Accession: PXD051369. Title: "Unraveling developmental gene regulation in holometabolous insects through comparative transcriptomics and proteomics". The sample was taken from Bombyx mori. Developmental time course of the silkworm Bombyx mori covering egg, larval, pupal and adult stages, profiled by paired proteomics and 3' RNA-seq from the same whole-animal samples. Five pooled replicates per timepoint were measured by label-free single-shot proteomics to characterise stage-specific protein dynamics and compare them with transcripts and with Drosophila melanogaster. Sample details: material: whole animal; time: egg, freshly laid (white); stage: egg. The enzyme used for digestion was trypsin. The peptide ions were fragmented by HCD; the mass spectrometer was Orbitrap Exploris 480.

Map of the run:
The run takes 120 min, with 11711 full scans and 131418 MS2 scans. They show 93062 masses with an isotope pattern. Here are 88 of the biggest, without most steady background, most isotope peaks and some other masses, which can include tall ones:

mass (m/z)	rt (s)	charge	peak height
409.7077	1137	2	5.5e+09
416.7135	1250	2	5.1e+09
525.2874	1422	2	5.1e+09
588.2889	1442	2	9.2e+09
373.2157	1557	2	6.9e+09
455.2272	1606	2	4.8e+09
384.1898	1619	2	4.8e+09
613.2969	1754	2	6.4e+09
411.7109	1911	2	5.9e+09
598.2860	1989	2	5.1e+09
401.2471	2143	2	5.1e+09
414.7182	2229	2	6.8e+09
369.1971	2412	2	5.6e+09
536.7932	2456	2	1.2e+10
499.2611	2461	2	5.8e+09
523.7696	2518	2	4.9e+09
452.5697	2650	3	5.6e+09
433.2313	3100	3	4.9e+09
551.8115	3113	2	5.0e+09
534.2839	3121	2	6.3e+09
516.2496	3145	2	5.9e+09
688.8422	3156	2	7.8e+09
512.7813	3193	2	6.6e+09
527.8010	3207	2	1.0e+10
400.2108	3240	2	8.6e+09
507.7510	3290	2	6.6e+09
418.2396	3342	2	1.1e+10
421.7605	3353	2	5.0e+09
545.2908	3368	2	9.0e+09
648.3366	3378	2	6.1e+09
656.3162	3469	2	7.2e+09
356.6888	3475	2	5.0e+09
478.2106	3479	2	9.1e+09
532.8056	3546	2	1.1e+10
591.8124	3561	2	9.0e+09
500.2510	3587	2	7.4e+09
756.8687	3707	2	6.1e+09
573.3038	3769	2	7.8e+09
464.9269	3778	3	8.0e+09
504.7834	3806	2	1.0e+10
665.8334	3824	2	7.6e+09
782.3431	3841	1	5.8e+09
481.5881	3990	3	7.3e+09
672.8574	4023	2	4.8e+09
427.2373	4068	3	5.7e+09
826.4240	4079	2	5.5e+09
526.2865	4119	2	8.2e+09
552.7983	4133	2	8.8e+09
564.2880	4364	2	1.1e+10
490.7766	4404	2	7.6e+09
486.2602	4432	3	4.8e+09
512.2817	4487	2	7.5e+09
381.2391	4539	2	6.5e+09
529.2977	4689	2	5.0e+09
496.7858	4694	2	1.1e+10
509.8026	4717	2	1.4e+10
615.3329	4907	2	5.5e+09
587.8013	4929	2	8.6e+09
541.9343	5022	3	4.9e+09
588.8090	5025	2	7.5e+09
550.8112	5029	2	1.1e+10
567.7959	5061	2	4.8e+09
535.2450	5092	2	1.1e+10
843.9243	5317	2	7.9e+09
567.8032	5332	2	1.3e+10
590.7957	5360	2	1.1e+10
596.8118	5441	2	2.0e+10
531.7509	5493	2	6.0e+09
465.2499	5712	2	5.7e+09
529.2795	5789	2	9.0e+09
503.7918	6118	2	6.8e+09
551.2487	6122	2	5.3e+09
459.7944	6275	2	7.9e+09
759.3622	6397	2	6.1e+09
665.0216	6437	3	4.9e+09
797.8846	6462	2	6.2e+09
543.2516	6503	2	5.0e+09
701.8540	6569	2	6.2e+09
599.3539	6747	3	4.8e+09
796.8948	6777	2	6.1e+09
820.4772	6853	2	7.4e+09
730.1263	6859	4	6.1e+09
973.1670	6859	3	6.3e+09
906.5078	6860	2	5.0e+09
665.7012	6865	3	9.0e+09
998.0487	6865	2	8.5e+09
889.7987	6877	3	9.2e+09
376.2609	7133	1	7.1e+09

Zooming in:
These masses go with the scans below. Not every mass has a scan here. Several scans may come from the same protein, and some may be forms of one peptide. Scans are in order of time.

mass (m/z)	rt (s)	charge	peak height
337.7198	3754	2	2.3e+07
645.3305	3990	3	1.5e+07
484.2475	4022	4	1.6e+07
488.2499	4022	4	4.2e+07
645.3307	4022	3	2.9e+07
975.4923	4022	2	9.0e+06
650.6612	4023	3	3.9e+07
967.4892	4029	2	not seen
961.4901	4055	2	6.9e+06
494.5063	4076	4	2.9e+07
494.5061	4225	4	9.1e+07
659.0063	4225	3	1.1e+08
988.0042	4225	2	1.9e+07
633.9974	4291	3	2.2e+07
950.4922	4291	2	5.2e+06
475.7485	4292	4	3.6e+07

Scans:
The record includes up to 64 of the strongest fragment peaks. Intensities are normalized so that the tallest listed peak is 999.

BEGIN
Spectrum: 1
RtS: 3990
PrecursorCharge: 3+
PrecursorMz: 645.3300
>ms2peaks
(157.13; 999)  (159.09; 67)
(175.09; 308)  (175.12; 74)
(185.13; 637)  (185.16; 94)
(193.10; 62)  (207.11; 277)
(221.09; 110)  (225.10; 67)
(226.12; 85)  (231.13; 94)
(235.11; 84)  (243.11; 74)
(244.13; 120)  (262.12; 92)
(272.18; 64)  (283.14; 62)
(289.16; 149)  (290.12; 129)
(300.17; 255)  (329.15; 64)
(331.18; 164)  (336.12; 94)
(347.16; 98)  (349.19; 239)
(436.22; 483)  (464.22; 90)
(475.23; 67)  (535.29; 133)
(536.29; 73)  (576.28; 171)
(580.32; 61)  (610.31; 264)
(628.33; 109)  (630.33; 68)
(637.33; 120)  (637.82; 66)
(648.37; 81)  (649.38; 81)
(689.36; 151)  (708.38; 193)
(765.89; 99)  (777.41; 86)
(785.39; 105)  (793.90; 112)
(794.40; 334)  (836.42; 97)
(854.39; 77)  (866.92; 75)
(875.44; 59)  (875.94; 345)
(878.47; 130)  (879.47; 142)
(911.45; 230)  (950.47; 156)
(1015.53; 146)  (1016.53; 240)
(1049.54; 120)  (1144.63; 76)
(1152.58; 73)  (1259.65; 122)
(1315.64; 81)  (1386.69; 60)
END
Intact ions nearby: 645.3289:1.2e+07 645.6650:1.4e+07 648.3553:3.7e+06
Candidate: IAYGDGVDKHTELVSW(+15.99)K
Certainty: likely, 75%
Next best: nothing close
From: Low molecular mass lipoprotein PBMHPC-23 (P09338), if the peptide is right
Fragment annotation: a2+ (157.13) | imm. W (159.09) | b2+ (185.13) | internal GDGV (329.15) | y2-H2O+ (331.18) | internal YGD (336.12) | y2+ (349.19) | y3+ (436.22) | y4+ (535.29) | y5+ (648.37) | y6+ (777.41) | y14++ (793.90) | y15-NH3++ (866.92) | y7+ (878.47) | y7+ iso1 (879.47) | y8+ (1015.53)

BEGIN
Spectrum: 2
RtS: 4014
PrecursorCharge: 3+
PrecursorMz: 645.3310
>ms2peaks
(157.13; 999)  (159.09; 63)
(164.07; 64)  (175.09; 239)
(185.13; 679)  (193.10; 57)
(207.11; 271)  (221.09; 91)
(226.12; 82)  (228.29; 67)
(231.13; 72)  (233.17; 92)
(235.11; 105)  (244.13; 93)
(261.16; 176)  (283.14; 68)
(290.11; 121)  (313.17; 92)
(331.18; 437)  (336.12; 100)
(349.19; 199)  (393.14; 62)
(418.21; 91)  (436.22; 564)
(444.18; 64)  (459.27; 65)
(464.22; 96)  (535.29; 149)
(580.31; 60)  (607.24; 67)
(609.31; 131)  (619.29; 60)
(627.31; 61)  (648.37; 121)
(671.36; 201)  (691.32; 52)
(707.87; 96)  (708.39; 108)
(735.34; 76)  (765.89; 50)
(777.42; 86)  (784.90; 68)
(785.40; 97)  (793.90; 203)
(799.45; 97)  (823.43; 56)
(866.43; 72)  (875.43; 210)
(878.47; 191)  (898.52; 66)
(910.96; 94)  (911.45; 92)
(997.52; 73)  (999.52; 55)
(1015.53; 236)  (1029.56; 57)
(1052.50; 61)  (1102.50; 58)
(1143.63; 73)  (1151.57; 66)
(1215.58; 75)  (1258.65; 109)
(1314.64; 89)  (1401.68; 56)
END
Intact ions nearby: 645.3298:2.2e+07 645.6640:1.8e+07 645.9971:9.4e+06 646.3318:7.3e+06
Candidate: IAYGDGVDKHTELVSW(+15.99)K
Certainty: likely, 75%
Next best: nothing close
From: Low molecular mass lipoprotein PBMHPC-23 (P09338), if the peptide is right
Fragment annotation: a2+ (157.13) | imm. W (159.09) | b2+ (185.13) | internal YG-CO (193.10) | internal AY-CO (207.11) | internal YG (221.09) | internal AY (235.11) | internal DK (244.13) | internal SW(+15.99) (290.11) | y2-H2O+ (331.18) | internal YGD (336.12) | y2+ (349.19) | internal YGDG (393.14) | y3-H2O+ (418.21) | y3+ (436.22) | y4+ (535.29) | y5+ (648.37) | y12++ (707.87) | y6+ (777.42) | y14-H2O++ (784.90) | y14-NH3++ (785.40) | y14++ (793.90) | y15-H2O++ (866.43) | y15++ (875.43) | y7+ (878.47) | y16++ (910.96) | y8-H2O+ (997.52) | y8+ (1015.53) | y9+ (1143.63) | y10+ (1258.65)

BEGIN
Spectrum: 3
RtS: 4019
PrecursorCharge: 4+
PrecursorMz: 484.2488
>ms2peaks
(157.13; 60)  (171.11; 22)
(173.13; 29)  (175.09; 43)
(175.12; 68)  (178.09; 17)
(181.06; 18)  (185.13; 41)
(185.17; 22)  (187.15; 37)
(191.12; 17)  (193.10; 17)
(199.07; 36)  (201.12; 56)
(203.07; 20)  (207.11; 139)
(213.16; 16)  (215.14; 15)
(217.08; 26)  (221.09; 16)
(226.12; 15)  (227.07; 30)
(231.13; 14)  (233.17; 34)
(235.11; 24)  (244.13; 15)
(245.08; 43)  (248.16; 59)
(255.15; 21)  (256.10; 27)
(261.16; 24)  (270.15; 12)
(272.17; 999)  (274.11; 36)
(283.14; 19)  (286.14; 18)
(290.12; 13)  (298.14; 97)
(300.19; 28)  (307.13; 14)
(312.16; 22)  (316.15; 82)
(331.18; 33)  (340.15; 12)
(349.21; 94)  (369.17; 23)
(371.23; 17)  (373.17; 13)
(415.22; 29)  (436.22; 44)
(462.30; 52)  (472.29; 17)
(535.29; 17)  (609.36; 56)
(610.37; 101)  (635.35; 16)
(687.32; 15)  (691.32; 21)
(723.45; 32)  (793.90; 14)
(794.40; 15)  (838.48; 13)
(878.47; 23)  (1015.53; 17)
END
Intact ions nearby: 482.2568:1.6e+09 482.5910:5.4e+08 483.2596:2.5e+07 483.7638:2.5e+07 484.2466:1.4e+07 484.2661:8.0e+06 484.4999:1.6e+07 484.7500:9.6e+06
Candidate: IAYGDGVDKHTELVSW(+15.99)K
Certainty: toss-up, 40%
Next best: nothing close
From: Low molecular mass lipoprotein PBMHPC-23 (P09338), if the peptide is right
Fragment annotation: a2+ (157.13) | b2+ (185.13) | y2-H2O+ (331.18) | y3+ (436.22) | y4+ (535.29) | y14++ (793.90) | y14++ iso1 (794.40) | y7+ (878.47) | y8+ (1015.53)

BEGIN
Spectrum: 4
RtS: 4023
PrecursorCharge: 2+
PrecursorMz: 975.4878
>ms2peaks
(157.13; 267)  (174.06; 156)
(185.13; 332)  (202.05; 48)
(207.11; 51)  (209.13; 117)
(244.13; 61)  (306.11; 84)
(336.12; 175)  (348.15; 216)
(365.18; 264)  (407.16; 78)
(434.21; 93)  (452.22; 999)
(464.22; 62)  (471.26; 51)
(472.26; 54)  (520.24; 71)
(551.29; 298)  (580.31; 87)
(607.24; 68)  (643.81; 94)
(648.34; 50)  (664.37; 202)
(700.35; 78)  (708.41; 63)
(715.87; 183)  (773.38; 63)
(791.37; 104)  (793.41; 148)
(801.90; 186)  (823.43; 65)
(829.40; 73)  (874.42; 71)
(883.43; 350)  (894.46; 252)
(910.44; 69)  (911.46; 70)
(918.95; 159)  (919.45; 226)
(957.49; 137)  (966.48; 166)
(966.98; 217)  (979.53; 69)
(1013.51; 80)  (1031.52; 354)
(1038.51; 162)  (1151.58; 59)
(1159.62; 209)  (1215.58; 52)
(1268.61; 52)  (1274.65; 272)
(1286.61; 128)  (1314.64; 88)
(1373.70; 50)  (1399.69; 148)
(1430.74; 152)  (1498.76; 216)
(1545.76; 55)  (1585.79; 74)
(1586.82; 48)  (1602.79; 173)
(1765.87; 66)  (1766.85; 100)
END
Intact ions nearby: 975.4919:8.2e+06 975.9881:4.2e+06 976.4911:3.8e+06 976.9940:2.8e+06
Candidate: IAYGDGVDKHTELVSW(+31.99)K
Certainty: very likely, 90%
Next best: nothing close
From: Low molecular mass lipoprotein PBMHPC-23 (P09338)
Fragment annotation: a2+ (157.13) | b2+ (185.13) | internal DK (244.13) | internal SW(+31.99) (306.11) | internal YGD (336.12) | y2-NH3+ (348.15) | y2+ (365.18) | internal AYGD (407.16) | y3-H2O+ (434.21) | y3+ (452.22) | b5+ (520.24) | y4+ (551.29) | y9++ (580.31) | b12++ (643.81) | y5+ (664.37) | b13++ (700.35) | y12++ (715.87) | y13++ (773.38) | b8+ (791.37) | y6+ (793.41) | y14++ (801.90) | y15-H2O++ (874.42) | y15++ (883.43) | y7+ (894.46) | y16++ (918.95) | b9+ (919.45) | parent-H2O++ (966.48) | parent-NH3++ (966.98) | y8-H2O+ (1013.51) | y8+ (1031.52) | b10-H2O+ (1038.51) | y9+ (1159.62) | b12-H2O+ (1268.61) | y10+ (1274.65) | b12+ (1286.61) | y11+ (1373.70) | b13+ (1399.69) | y12+ (1430.74) | b14+ (1498.76) | y13+ (1545.76) | b15+ (1585.79) | y14+ (1602.79)

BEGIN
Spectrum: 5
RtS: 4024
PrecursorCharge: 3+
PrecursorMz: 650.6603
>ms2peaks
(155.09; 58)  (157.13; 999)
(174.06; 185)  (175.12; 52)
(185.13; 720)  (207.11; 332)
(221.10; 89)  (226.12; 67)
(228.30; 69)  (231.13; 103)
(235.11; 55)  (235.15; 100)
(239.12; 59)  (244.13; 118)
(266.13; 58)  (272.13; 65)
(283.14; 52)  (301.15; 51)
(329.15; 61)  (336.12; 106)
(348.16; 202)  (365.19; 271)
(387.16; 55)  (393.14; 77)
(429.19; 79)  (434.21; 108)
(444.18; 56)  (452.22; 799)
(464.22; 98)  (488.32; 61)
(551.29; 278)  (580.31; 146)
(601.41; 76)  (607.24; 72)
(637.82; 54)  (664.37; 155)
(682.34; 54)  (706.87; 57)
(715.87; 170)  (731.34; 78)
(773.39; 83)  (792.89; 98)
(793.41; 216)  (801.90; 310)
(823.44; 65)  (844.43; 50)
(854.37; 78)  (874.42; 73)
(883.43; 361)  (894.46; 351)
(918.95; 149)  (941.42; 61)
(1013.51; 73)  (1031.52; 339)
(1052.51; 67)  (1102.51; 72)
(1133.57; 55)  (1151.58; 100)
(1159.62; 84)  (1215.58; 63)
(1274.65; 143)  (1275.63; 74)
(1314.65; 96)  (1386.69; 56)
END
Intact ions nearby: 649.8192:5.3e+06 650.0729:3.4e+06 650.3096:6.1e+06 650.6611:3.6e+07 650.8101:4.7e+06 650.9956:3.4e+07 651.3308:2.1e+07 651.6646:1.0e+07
The same neutral mass as scan 4, in a different charge state and at about the same time. Recurring here: that scan's y9+, y9++, y10+, y12++, y13++, y14++, y15++ and y16++.
Candidate: IAYGDGVDKHTELVSW(+31.99)K
Certainty: very likely, 90%
Next best: nothing close
From: Low molecular mass lipoprotein PBMHPC-23 (P09338)
Fragment annotation: a2+ (157.13) | b2+ (185.13) | internal AY-CO (207.11) | internal YG (221.10) | internal AY (235.11) | internal HT (239.12) | internal DK (244.13) | internal DGV (272.13) | internal GDGV (329.15) | internal YGD (336.12) | y2-NH3+ (348.16) | y2+ (365.19) | internal DGVD (387.16) | internal YGDG (393.14) | y3-H2O+ (434.21) | y3+ (452.22) | y4+ (551.29) | y9++ (580.31) | y10++ (637.82) | y5+ (664.37) | y12-H2O++ (706.87) | y12++ (715.87) | y13++ (773.39) | y14-H2O++ (792.89) | y6+ (793.41) | y14++ (801.90) | y15-H2O++ (874.42) | y15++ (883.43) | y7+ (894.46) | y16++ (918.95) | y8-H2O+ (1013.51) | y8+ (1031.52) | y9+ (1159.62) | y10+ (1274.65)

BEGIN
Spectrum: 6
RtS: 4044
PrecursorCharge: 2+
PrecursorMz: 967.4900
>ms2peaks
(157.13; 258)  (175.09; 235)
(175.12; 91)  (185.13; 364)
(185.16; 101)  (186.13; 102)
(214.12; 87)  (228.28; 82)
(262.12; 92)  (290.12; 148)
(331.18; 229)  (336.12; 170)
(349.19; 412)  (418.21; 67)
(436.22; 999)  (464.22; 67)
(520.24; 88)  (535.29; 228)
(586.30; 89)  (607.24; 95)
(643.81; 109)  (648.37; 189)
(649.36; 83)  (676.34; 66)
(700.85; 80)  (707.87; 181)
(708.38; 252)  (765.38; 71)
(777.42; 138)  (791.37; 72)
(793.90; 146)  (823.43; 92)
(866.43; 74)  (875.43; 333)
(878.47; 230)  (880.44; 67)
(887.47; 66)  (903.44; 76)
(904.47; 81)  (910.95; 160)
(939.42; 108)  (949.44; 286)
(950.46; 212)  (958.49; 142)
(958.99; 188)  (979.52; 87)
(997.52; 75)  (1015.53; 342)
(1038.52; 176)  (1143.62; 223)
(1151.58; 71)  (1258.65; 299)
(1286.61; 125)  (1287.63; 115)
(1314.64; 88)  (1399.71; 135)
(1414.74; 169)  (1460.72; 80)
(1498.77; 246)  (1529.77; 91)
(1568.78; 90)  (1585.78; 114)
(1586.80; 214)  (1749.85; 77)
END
Relative to scan 5, this peptide measures about 15.99 Da lighter. Recurring here: scan 5's b2+. Moved by the same mass: that scan's y2+ to 349.19, y3+ to 436.22, y4+ to 535.29, y5+ to 648.37, y6+ to 777.42.
Candidate: IAYGDGVDKHTELVSW(+15.99)K
Certainty: likely, 75%
Next best: nothing close
From: Low molecular mass lipoprotein PBMHPC-23 (P09338), if the peptide is right
Fragment annotation: a2+ (157.13) | b2+ (185.13) | internal SW(+15.99)-CO (262.12) | internal SW(+15.99) (290.12) | y2-H2O+ (331.18) | internal YGD (336.12) | y2+ (349.19) | y3-H2O+ (418.21) | y3+ (436.22) | b5+ (520.24) | y4+ (535.29) | b12++ (643.81) | y5+ (648.37) | b7+ (676.34) | y12++ (707.87) | y13++ (765.38) | y6+ (777.42) | b8+ (791.37) | y14++ (793.90) | y15-H2O++ (866.43) | y15++ (875.43) | y7+ (878.47) | y16++ (910.95) | parent-H2O++ (958.49) | parent-NH3++ (958.99) | y8-H2O+ (997.52) | y8+ (1015.53) | b10-H2O+ (1038.52) | y9+ (1143.62) | y10+ (1258.65) | b12+ (1286.61) | b13+ (1399.71) | y12+ (1414.74) | b14+ (1498.77) | y13+ (1529.77) | b15-NH3+ (1568.78) | b15+ (1585.78) | y14+ (1586.80) | y15+ (1749.85)

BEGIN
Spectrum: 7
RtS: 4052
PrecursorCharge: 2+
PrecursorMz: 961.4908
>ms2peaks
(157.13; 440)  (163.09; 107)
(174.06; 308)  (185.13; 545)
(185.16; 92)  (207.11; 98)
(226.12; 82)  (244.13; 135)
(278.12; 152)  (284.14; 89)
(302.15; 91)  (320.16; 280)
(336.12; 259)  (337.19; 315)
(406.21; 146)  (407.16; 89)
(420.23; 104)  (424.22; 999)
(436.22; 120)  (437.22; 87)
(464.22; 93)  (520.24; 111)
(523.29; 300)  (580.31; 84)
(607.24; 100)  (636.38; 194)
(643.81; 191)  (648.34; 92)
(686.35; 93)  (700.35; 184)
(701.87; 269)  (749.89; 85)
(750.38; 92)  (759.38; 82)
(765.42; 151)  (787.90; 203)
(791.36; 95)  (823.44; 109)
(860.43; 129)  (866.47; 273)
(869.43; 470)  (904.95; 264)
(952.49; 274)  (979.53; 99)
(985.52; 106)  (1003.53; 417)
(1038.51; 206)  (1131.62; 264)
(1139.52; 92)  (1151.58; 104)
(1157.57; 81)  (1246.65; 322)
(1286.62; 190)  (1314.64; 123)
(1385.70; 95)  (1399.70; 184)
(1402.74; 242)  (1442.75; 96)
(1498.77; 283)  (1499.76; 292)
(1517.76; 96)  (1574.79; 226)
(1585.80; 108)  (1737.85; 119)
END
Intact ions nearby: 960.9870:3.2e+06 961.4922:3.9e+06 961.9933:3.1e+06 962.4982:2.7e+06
Compared with scan 5, this peptide measures about 27.99 Da lighter. Recurring here: scan 5's b2+. Moved by the same mass: scan 5's y2+ to 337.19, y3+ to 424.22, y4+ to 523.29, y5+ to 636.38, y6+ to 765.42.
Candidate: IAYGDGVDKHTELVSW(+3.99)K
Certainty: very likely, 90%
Next best: nothing close
From: Low molecular mass lipoprotein PBMHPC-23 (P09338)
Fragment annotation: a2+ (157.13) | b2+ (185.13) | internal DK (244.13) | internal SW(+3.99) (278.12) | y2-NH3+ (320.16) | internal YGD (336.12) | y2+ (337.19) | y3-H2O+ (406.21) | internal AYGD (407.16) | y3+ (424.22) | b5+ (520.24) | y4+ (523.29) | y5+ (636.38) | b12++ (643.81) | b13++ (700.35) | y12++ (701.87) | b14++ (749.89) | y13-H2O++ (750.38) | y6+ (765.42) | y14++ (787.90) | b8+ (791.36) | y15-H2O++ (860.43) | y7+ (866.47) | y15++ (869.43) | y16++ (904.95) | parent-H2O++ (952.49) | y8-H2O+ (985.52) | y8+ (1003.53) | b10-H2O+ (1038.51) | y9+ (1131.62) | b11+ (1157.57) | y10+ (1246.65) | b12+ (1286.62) | b13+ (1399.70) | y12+ (1402.74) | b14+ (1498.77) | y13-H2O+ (1499.76) | y13+ (1517.76) | y14+ (1574.79) | b15+ (1585.80) | y15+ (1737.85)

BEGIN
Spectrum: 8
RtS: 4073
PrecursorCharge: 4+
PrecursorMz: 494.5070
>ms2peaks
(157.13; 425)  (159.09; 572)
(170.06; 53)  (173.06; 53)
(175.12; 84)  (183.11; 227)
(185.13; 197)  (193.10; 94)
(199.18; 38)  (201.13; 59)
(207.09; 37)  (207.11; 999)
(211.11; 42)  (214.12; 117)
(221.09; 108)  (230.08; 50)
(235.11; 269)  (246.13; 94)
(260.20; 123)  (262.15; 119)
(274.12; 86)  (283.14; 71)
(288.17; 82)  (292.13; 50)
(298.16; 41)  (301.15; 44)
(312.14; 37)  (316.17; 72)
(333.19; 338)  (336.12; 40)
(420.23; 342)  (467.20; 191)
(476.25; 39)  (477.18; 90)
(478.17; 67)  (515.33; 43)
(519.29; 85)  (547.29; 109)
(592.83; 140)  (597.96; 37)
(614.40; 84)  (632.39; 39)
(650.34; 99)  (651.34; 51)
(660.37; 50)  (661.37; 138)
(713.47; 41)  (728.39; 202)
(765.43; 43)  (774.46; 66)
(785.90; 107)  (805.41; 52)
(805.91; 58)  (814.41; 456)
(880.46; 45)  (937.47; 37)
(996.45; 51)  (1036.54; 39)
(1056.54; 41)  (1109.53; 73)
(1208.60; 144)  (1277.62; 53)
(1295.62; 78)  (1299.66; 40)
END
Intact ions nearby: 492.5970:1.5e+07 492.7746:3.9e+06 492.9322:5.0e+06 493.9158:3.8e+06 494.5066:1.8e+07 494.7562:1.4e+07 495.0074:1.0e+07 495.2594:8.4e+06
Candidate: IAYGDGVDKH(+57.02)TELVSWK
Certainty: toss-up, 45%
Next best: IAYGDGVDK(+57.02)HTELVSWK [long shot, 20%]; IAYGDGVDKHTE(+57.02)LVSWK [long shot, 5%]
Too few site-determining ions to place the modification firmly.
From: Low molecular mass lipoprotein PBMHPC-23 (P09338), if the peptide is right
Fragment annotation (first sequence): a2+ (157.13) | imm. W (159.09) | internal GD (173.06) | b2+ (185.13) | internal YG-CO (193.10) | internal AY-CO (207.11) | internal YG (221.09) | internal GDG (230.08) | internal AY (235.11) | internal SW-CO (246.13) | internal SW (274.12) | internal AYG (292.13) | y2-NH3+ (316.17) | y2+ (333.19) | internal YGD (336.12) | y3+ (420.23) | y4+ (519.29) | y9++ (592.83) | y5+ (632.39) | y10++ (650.34) | y12++ (728.39) | y13++ (785.90) | y14-H2O++ (805.41) | y14-H2O++ iso1 (805.91) | y14++ (814.41)

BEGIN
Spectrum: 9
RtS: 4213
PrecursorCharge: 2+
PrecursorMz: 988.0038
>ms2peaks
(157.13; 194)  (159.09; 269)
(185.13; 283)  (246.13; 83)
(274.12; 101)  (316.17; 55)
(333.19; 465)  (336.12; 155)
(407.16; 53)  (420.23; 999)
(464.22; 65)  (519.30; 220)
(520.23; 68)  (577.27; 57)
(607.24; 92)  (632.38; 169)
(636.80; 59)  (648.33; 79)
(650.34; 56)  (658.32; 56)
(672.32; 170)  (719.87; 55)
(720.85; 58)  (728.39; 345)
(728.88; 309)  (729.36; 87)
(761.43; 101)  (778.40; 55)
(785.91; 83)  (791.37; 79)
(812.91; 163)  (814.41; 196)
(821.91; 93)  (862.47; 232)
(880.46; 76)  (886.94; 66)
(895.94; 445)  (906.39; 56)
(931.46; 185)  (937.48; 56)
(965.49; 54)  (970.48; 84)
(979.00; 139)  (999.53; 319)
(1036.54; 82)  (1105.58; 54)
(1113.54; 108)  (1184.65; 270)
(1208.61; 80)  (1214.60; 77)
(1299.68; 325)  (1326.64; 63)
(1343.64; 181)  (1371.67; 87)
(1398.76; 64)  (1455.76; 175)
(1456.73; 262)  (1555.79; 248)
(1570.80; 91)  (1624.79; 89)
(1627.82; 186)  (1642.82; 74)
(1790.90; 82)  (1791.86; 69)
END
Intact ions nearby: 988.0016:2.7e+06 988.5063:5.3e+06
Against scan 4, the neutral mass is about 25.03 Da heavier. The peaks in common include scan 4's b2+ and b8+. Moved by the same mass, divided by the ion's charge: scan 4's y9+ to 1184.65, y10+ to 1299.68, y12+ to 1455.76, y12++ to 728.39, y13+ to 1570.80.
Candidate: IAYGDGVDK(+57.02)HTELVSWK
Certainty: very likely, 90%
Next best: nothing close
From: Low molecular mass lipoprotein PBMHPC-23 (P09338)
Fragment annotation: a2+ (157.13) | imm. W (159.09) | b2+ (185.13) | internal SW-CO (246.13) | internal SW (274.12) | y2-NH3+ (316.17) | y2+ (333.19) | internal YGD (336.12) | internal AYGD (407.16) | y3+ (420.23) | y4+ (519.30) | b6+ (577.27) | y5+ (632.38) | y10++ (650.34) | b7-H2O+ (658.32) | b12++ (672.32) | y12-NH3++ (719.87) | y12++ (728.39) | y6+ (761.43) | b14++ (778.40) | y13++ (785.91) | b8+ (791.37) | b15-H2O++ (812.91) | y14++ (814.41) | b15++ (821.91) | y7+ (862.47) | y15-H2O++ (886.94) | y15++ (895.94) | y16++ (931.46) | parent-H2O++ (979.00) | y8+ (999.53) | b10+ (1113.54) | y9+ (1184.65) | b11+ (1214.60) | y10+ (1299.68) | b12+ (1343.64) | y12+ (1455.76) | b13+ (1456.73) | b14+ (1555.79) | y13+ (1570.80) | b15-H2O+ (1624.79) | y14+ (1627.82) | b15+ (1642.82) | y15+ (1790.90)

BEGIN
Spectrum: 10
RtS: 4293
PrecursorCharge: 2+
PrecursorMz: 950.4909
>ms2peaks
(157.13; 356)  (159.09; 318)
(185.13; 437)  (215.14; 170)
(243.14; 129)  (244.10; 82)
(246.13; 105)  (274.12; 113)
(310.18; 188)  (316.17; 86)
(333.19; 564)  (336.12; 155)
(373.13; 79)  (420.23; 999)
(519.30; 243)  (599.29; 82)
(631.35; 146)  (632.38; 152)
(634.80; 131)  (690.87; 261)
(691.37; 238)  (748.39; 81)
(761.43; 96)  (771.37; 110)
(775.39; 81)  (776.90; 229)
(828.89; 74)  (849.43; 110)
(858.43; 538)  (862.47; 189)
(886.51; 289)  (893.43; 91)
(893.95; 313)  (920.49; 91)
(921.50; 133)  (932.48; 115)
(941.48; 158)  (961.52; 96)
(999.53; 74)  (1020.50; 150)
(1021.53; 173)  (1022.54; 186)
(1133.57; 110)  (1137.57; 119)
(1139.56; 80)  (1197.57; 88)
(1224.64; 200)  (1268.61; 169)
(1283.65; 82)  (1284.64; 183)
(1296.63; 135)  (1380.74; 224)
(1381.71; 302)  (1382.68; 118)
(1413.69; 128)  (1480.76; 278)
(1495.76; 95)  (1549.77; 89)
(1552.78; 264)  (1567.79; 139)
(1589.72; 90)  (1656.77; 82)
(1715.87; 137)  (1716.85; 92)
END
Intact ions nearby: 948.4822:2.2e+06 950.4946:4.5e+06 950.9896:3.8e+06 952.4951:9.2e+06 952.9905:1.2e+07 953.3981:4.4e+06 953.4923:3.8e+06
Against scan 9, this peptide measures about 75.03 Da lighter. Shared peaks include that scan's b2+, y2+, y3+, y4+, y5+, y6+, y7+ and y8+. Moved by the same mass, divided by the ion's charge: scan 9's b11+ to 1139.56, b12+ to 1268.61, b12++ to 634.80, b14+ to 1480.76, b15+ to 1567.79.
Candidate: IAYGDGVD(-18.01)KHTELVSWK
Certainty: very likely, 90%
Next best: nothing close
From: Low molecular mass lipoprotein PBMHPC-23 (P09338)
Fragment annotation: a2+ (157.13) | imm. W (159.09) | b2+ (185.13) | internal EL-CO (215.14) | internal EL (243.14) | internal SW-CO (246.13) | internal SW (274.12) | y2-NH3+ (316.17) | y2+ (333.19) | internal YGD (336.12) | y3+ (420.23) | y4+ (519.30) | y5+ (632.38) | b12++ (634.80) | y12++ (690.87) | y13++ (748.39) | y6+ (761.43) | b15-H2O++ (775.39) | y14++ (776.90) | y15-H2O++ (849.43) | y15++ (858.43) | y7+ (862.47) | y16++ (893.95) | parent-H2O++ (941.48) | y8+ (999.53) | b10-H2O+ (1020.50) | b11+ (1139.56) | y10+ (1224.64) | b12+ (1268.61) | y12+ (1380.74) | b14+ (1480.76) | y13+ (1495.76) | b15-H2O+ (1549.77) | y14+ (1552.78) | b15+ (1567.79)

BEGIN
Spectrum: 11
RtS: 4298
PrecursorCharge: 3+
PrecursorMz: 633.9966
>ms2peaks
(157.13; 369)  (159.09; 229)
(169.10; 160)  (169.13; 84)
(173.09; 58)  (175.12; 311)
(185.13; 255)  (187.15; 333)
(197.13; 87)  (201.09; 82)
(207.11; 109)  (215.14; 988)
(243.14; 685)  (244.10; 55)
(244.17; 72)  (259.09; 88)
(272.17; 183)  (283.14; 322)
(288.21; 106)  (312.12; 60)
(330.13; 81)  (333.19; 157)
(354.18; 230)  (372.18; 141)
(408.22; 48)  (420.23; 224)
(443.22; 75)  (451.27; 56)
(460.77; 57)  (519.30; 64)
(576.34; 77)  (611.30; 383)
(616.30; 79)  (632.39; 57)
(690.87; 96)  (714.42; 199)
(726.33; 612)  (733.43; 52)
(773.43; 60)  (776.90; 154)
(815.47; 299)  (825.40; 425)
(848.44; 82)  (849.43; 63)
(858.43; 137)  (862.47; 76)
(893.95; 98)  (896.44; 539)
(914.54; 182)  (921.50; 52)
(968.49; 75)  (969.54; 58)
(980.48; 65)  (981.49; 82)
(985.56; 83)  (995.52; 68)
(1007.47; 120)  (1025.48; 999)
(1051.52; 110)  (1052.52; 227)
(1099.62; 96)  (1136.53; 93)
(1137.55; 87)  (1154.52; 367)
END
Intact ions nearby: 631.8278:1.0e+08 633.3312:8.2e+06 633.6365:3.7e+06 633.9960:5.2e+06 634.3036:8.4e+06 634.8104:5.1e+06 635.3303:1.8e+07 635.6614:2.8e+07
Same neutral mass as scan 10, at another charge and at about the same time. Recurring here: that scan's y3+, y4+, y5+, y7+, y12++, y14++, y15++ and y16++.
Candidate: IAYGDGVD(-18.01)KHTELVSWK
Certainty: toss-up, 60%
Next best: nothing close
From: Low molecular mass lipoprotein PBMHPC-23 (P09338), if the peptide is right
Fragment annotation: a2+ (157.13) | imm. W (159.09) | b2+ (185.13) | y2+ (333.19) | y3+ (420.23) | y4+ (519.30) | y5+ (632.39) | y12++ (690.87) | y14++ (776.90) | y15++ (858.43) | y7+ (862.47) | y16++ (893.95)

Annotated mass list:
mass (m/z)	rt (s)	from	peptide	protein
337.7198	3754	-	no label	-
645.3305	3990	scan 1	IAYGDGVDKHTELVSW(+15.99)K (uncertain)	Low molecular mass lipoprotein PBMHPC-23 (P09338), if the peptide is right
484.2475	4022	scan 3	IAYGDGVDKHTELVSW(+15.99)K (only a guess)	Low molecular mass lipoprotein PBMHPC-23 (P09338), if the peptide is right
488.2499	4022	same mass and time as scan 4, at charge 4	IAYGDGVDKHTELVSW(+31.99)K	Low molecular mass lipoprotein PBMHPC-23 (P09338)
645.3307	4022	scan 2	IAYGDGVDKHTELVSW(+15.99)K (uncertain)	Low molecular mass lipoprotein PBMHPC-23 (P09338), if the peptide is right
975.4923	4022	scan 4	IAYGDGVDKHTELVSW(+31.99)K	Low molecular mass lipoprotein PBMHPC-23 (P09338)
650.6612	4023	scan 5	IAYGDGVDKHTELVSW(+31.99)K	Low molecular mass lipoprotein PBMHPC-23 (P09338)
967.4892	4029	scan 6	IAYGDGVDKHTELVSW(+15.99)K (uncertain)	Low molecular mass lipoprotein PBMHPC-23 (P09338), if the peptide is right
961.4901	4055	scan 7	IAYGDGVDKHTELVSW(+3.99)K	Low molecular mass lipoprotein PBMHPC-23 (P09338)
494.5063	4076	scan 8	IAYGDGVDKH(+57.02)TELVSWK (only a guess)	Low molecular mass lipoprotein PBMHPC-23 (P09338), if the peptide is right
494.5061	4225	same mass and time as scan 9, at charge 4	IAYGDGVDK(+57.02)HTELVSWK	Low molecular mass lipoprotein PBMHPC-23 (P09338)
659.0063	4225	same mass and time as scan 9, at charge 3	IAYGDGVDK(+57.02)HTELVSWK	Low molecular mass lipoprotein PBMHPC-23 (P09338)
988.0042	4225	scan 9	IAYGDGVDK(+57.02)HTELVSWK	Low molecular mass lipoprotein PBMHPC-23 (P09338)
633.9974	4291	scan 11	IAYGDGVD(-18.01)KHTELVSWK (uncertain)	Low molecular mass lipoprotein PBMHPC-23 (P09338), if the peptide is right
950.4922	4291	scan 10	IAYGDGVD(-18.01)KHTELVSWK	Low molecular mass lipoprotein PBMHPC-23 (P09338)
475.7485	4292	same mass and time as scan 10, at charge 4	IAYGDGVD(-18.01)KHTELVSWK	Low molecular mass lipoprotein PBMHPC-23 (P09338)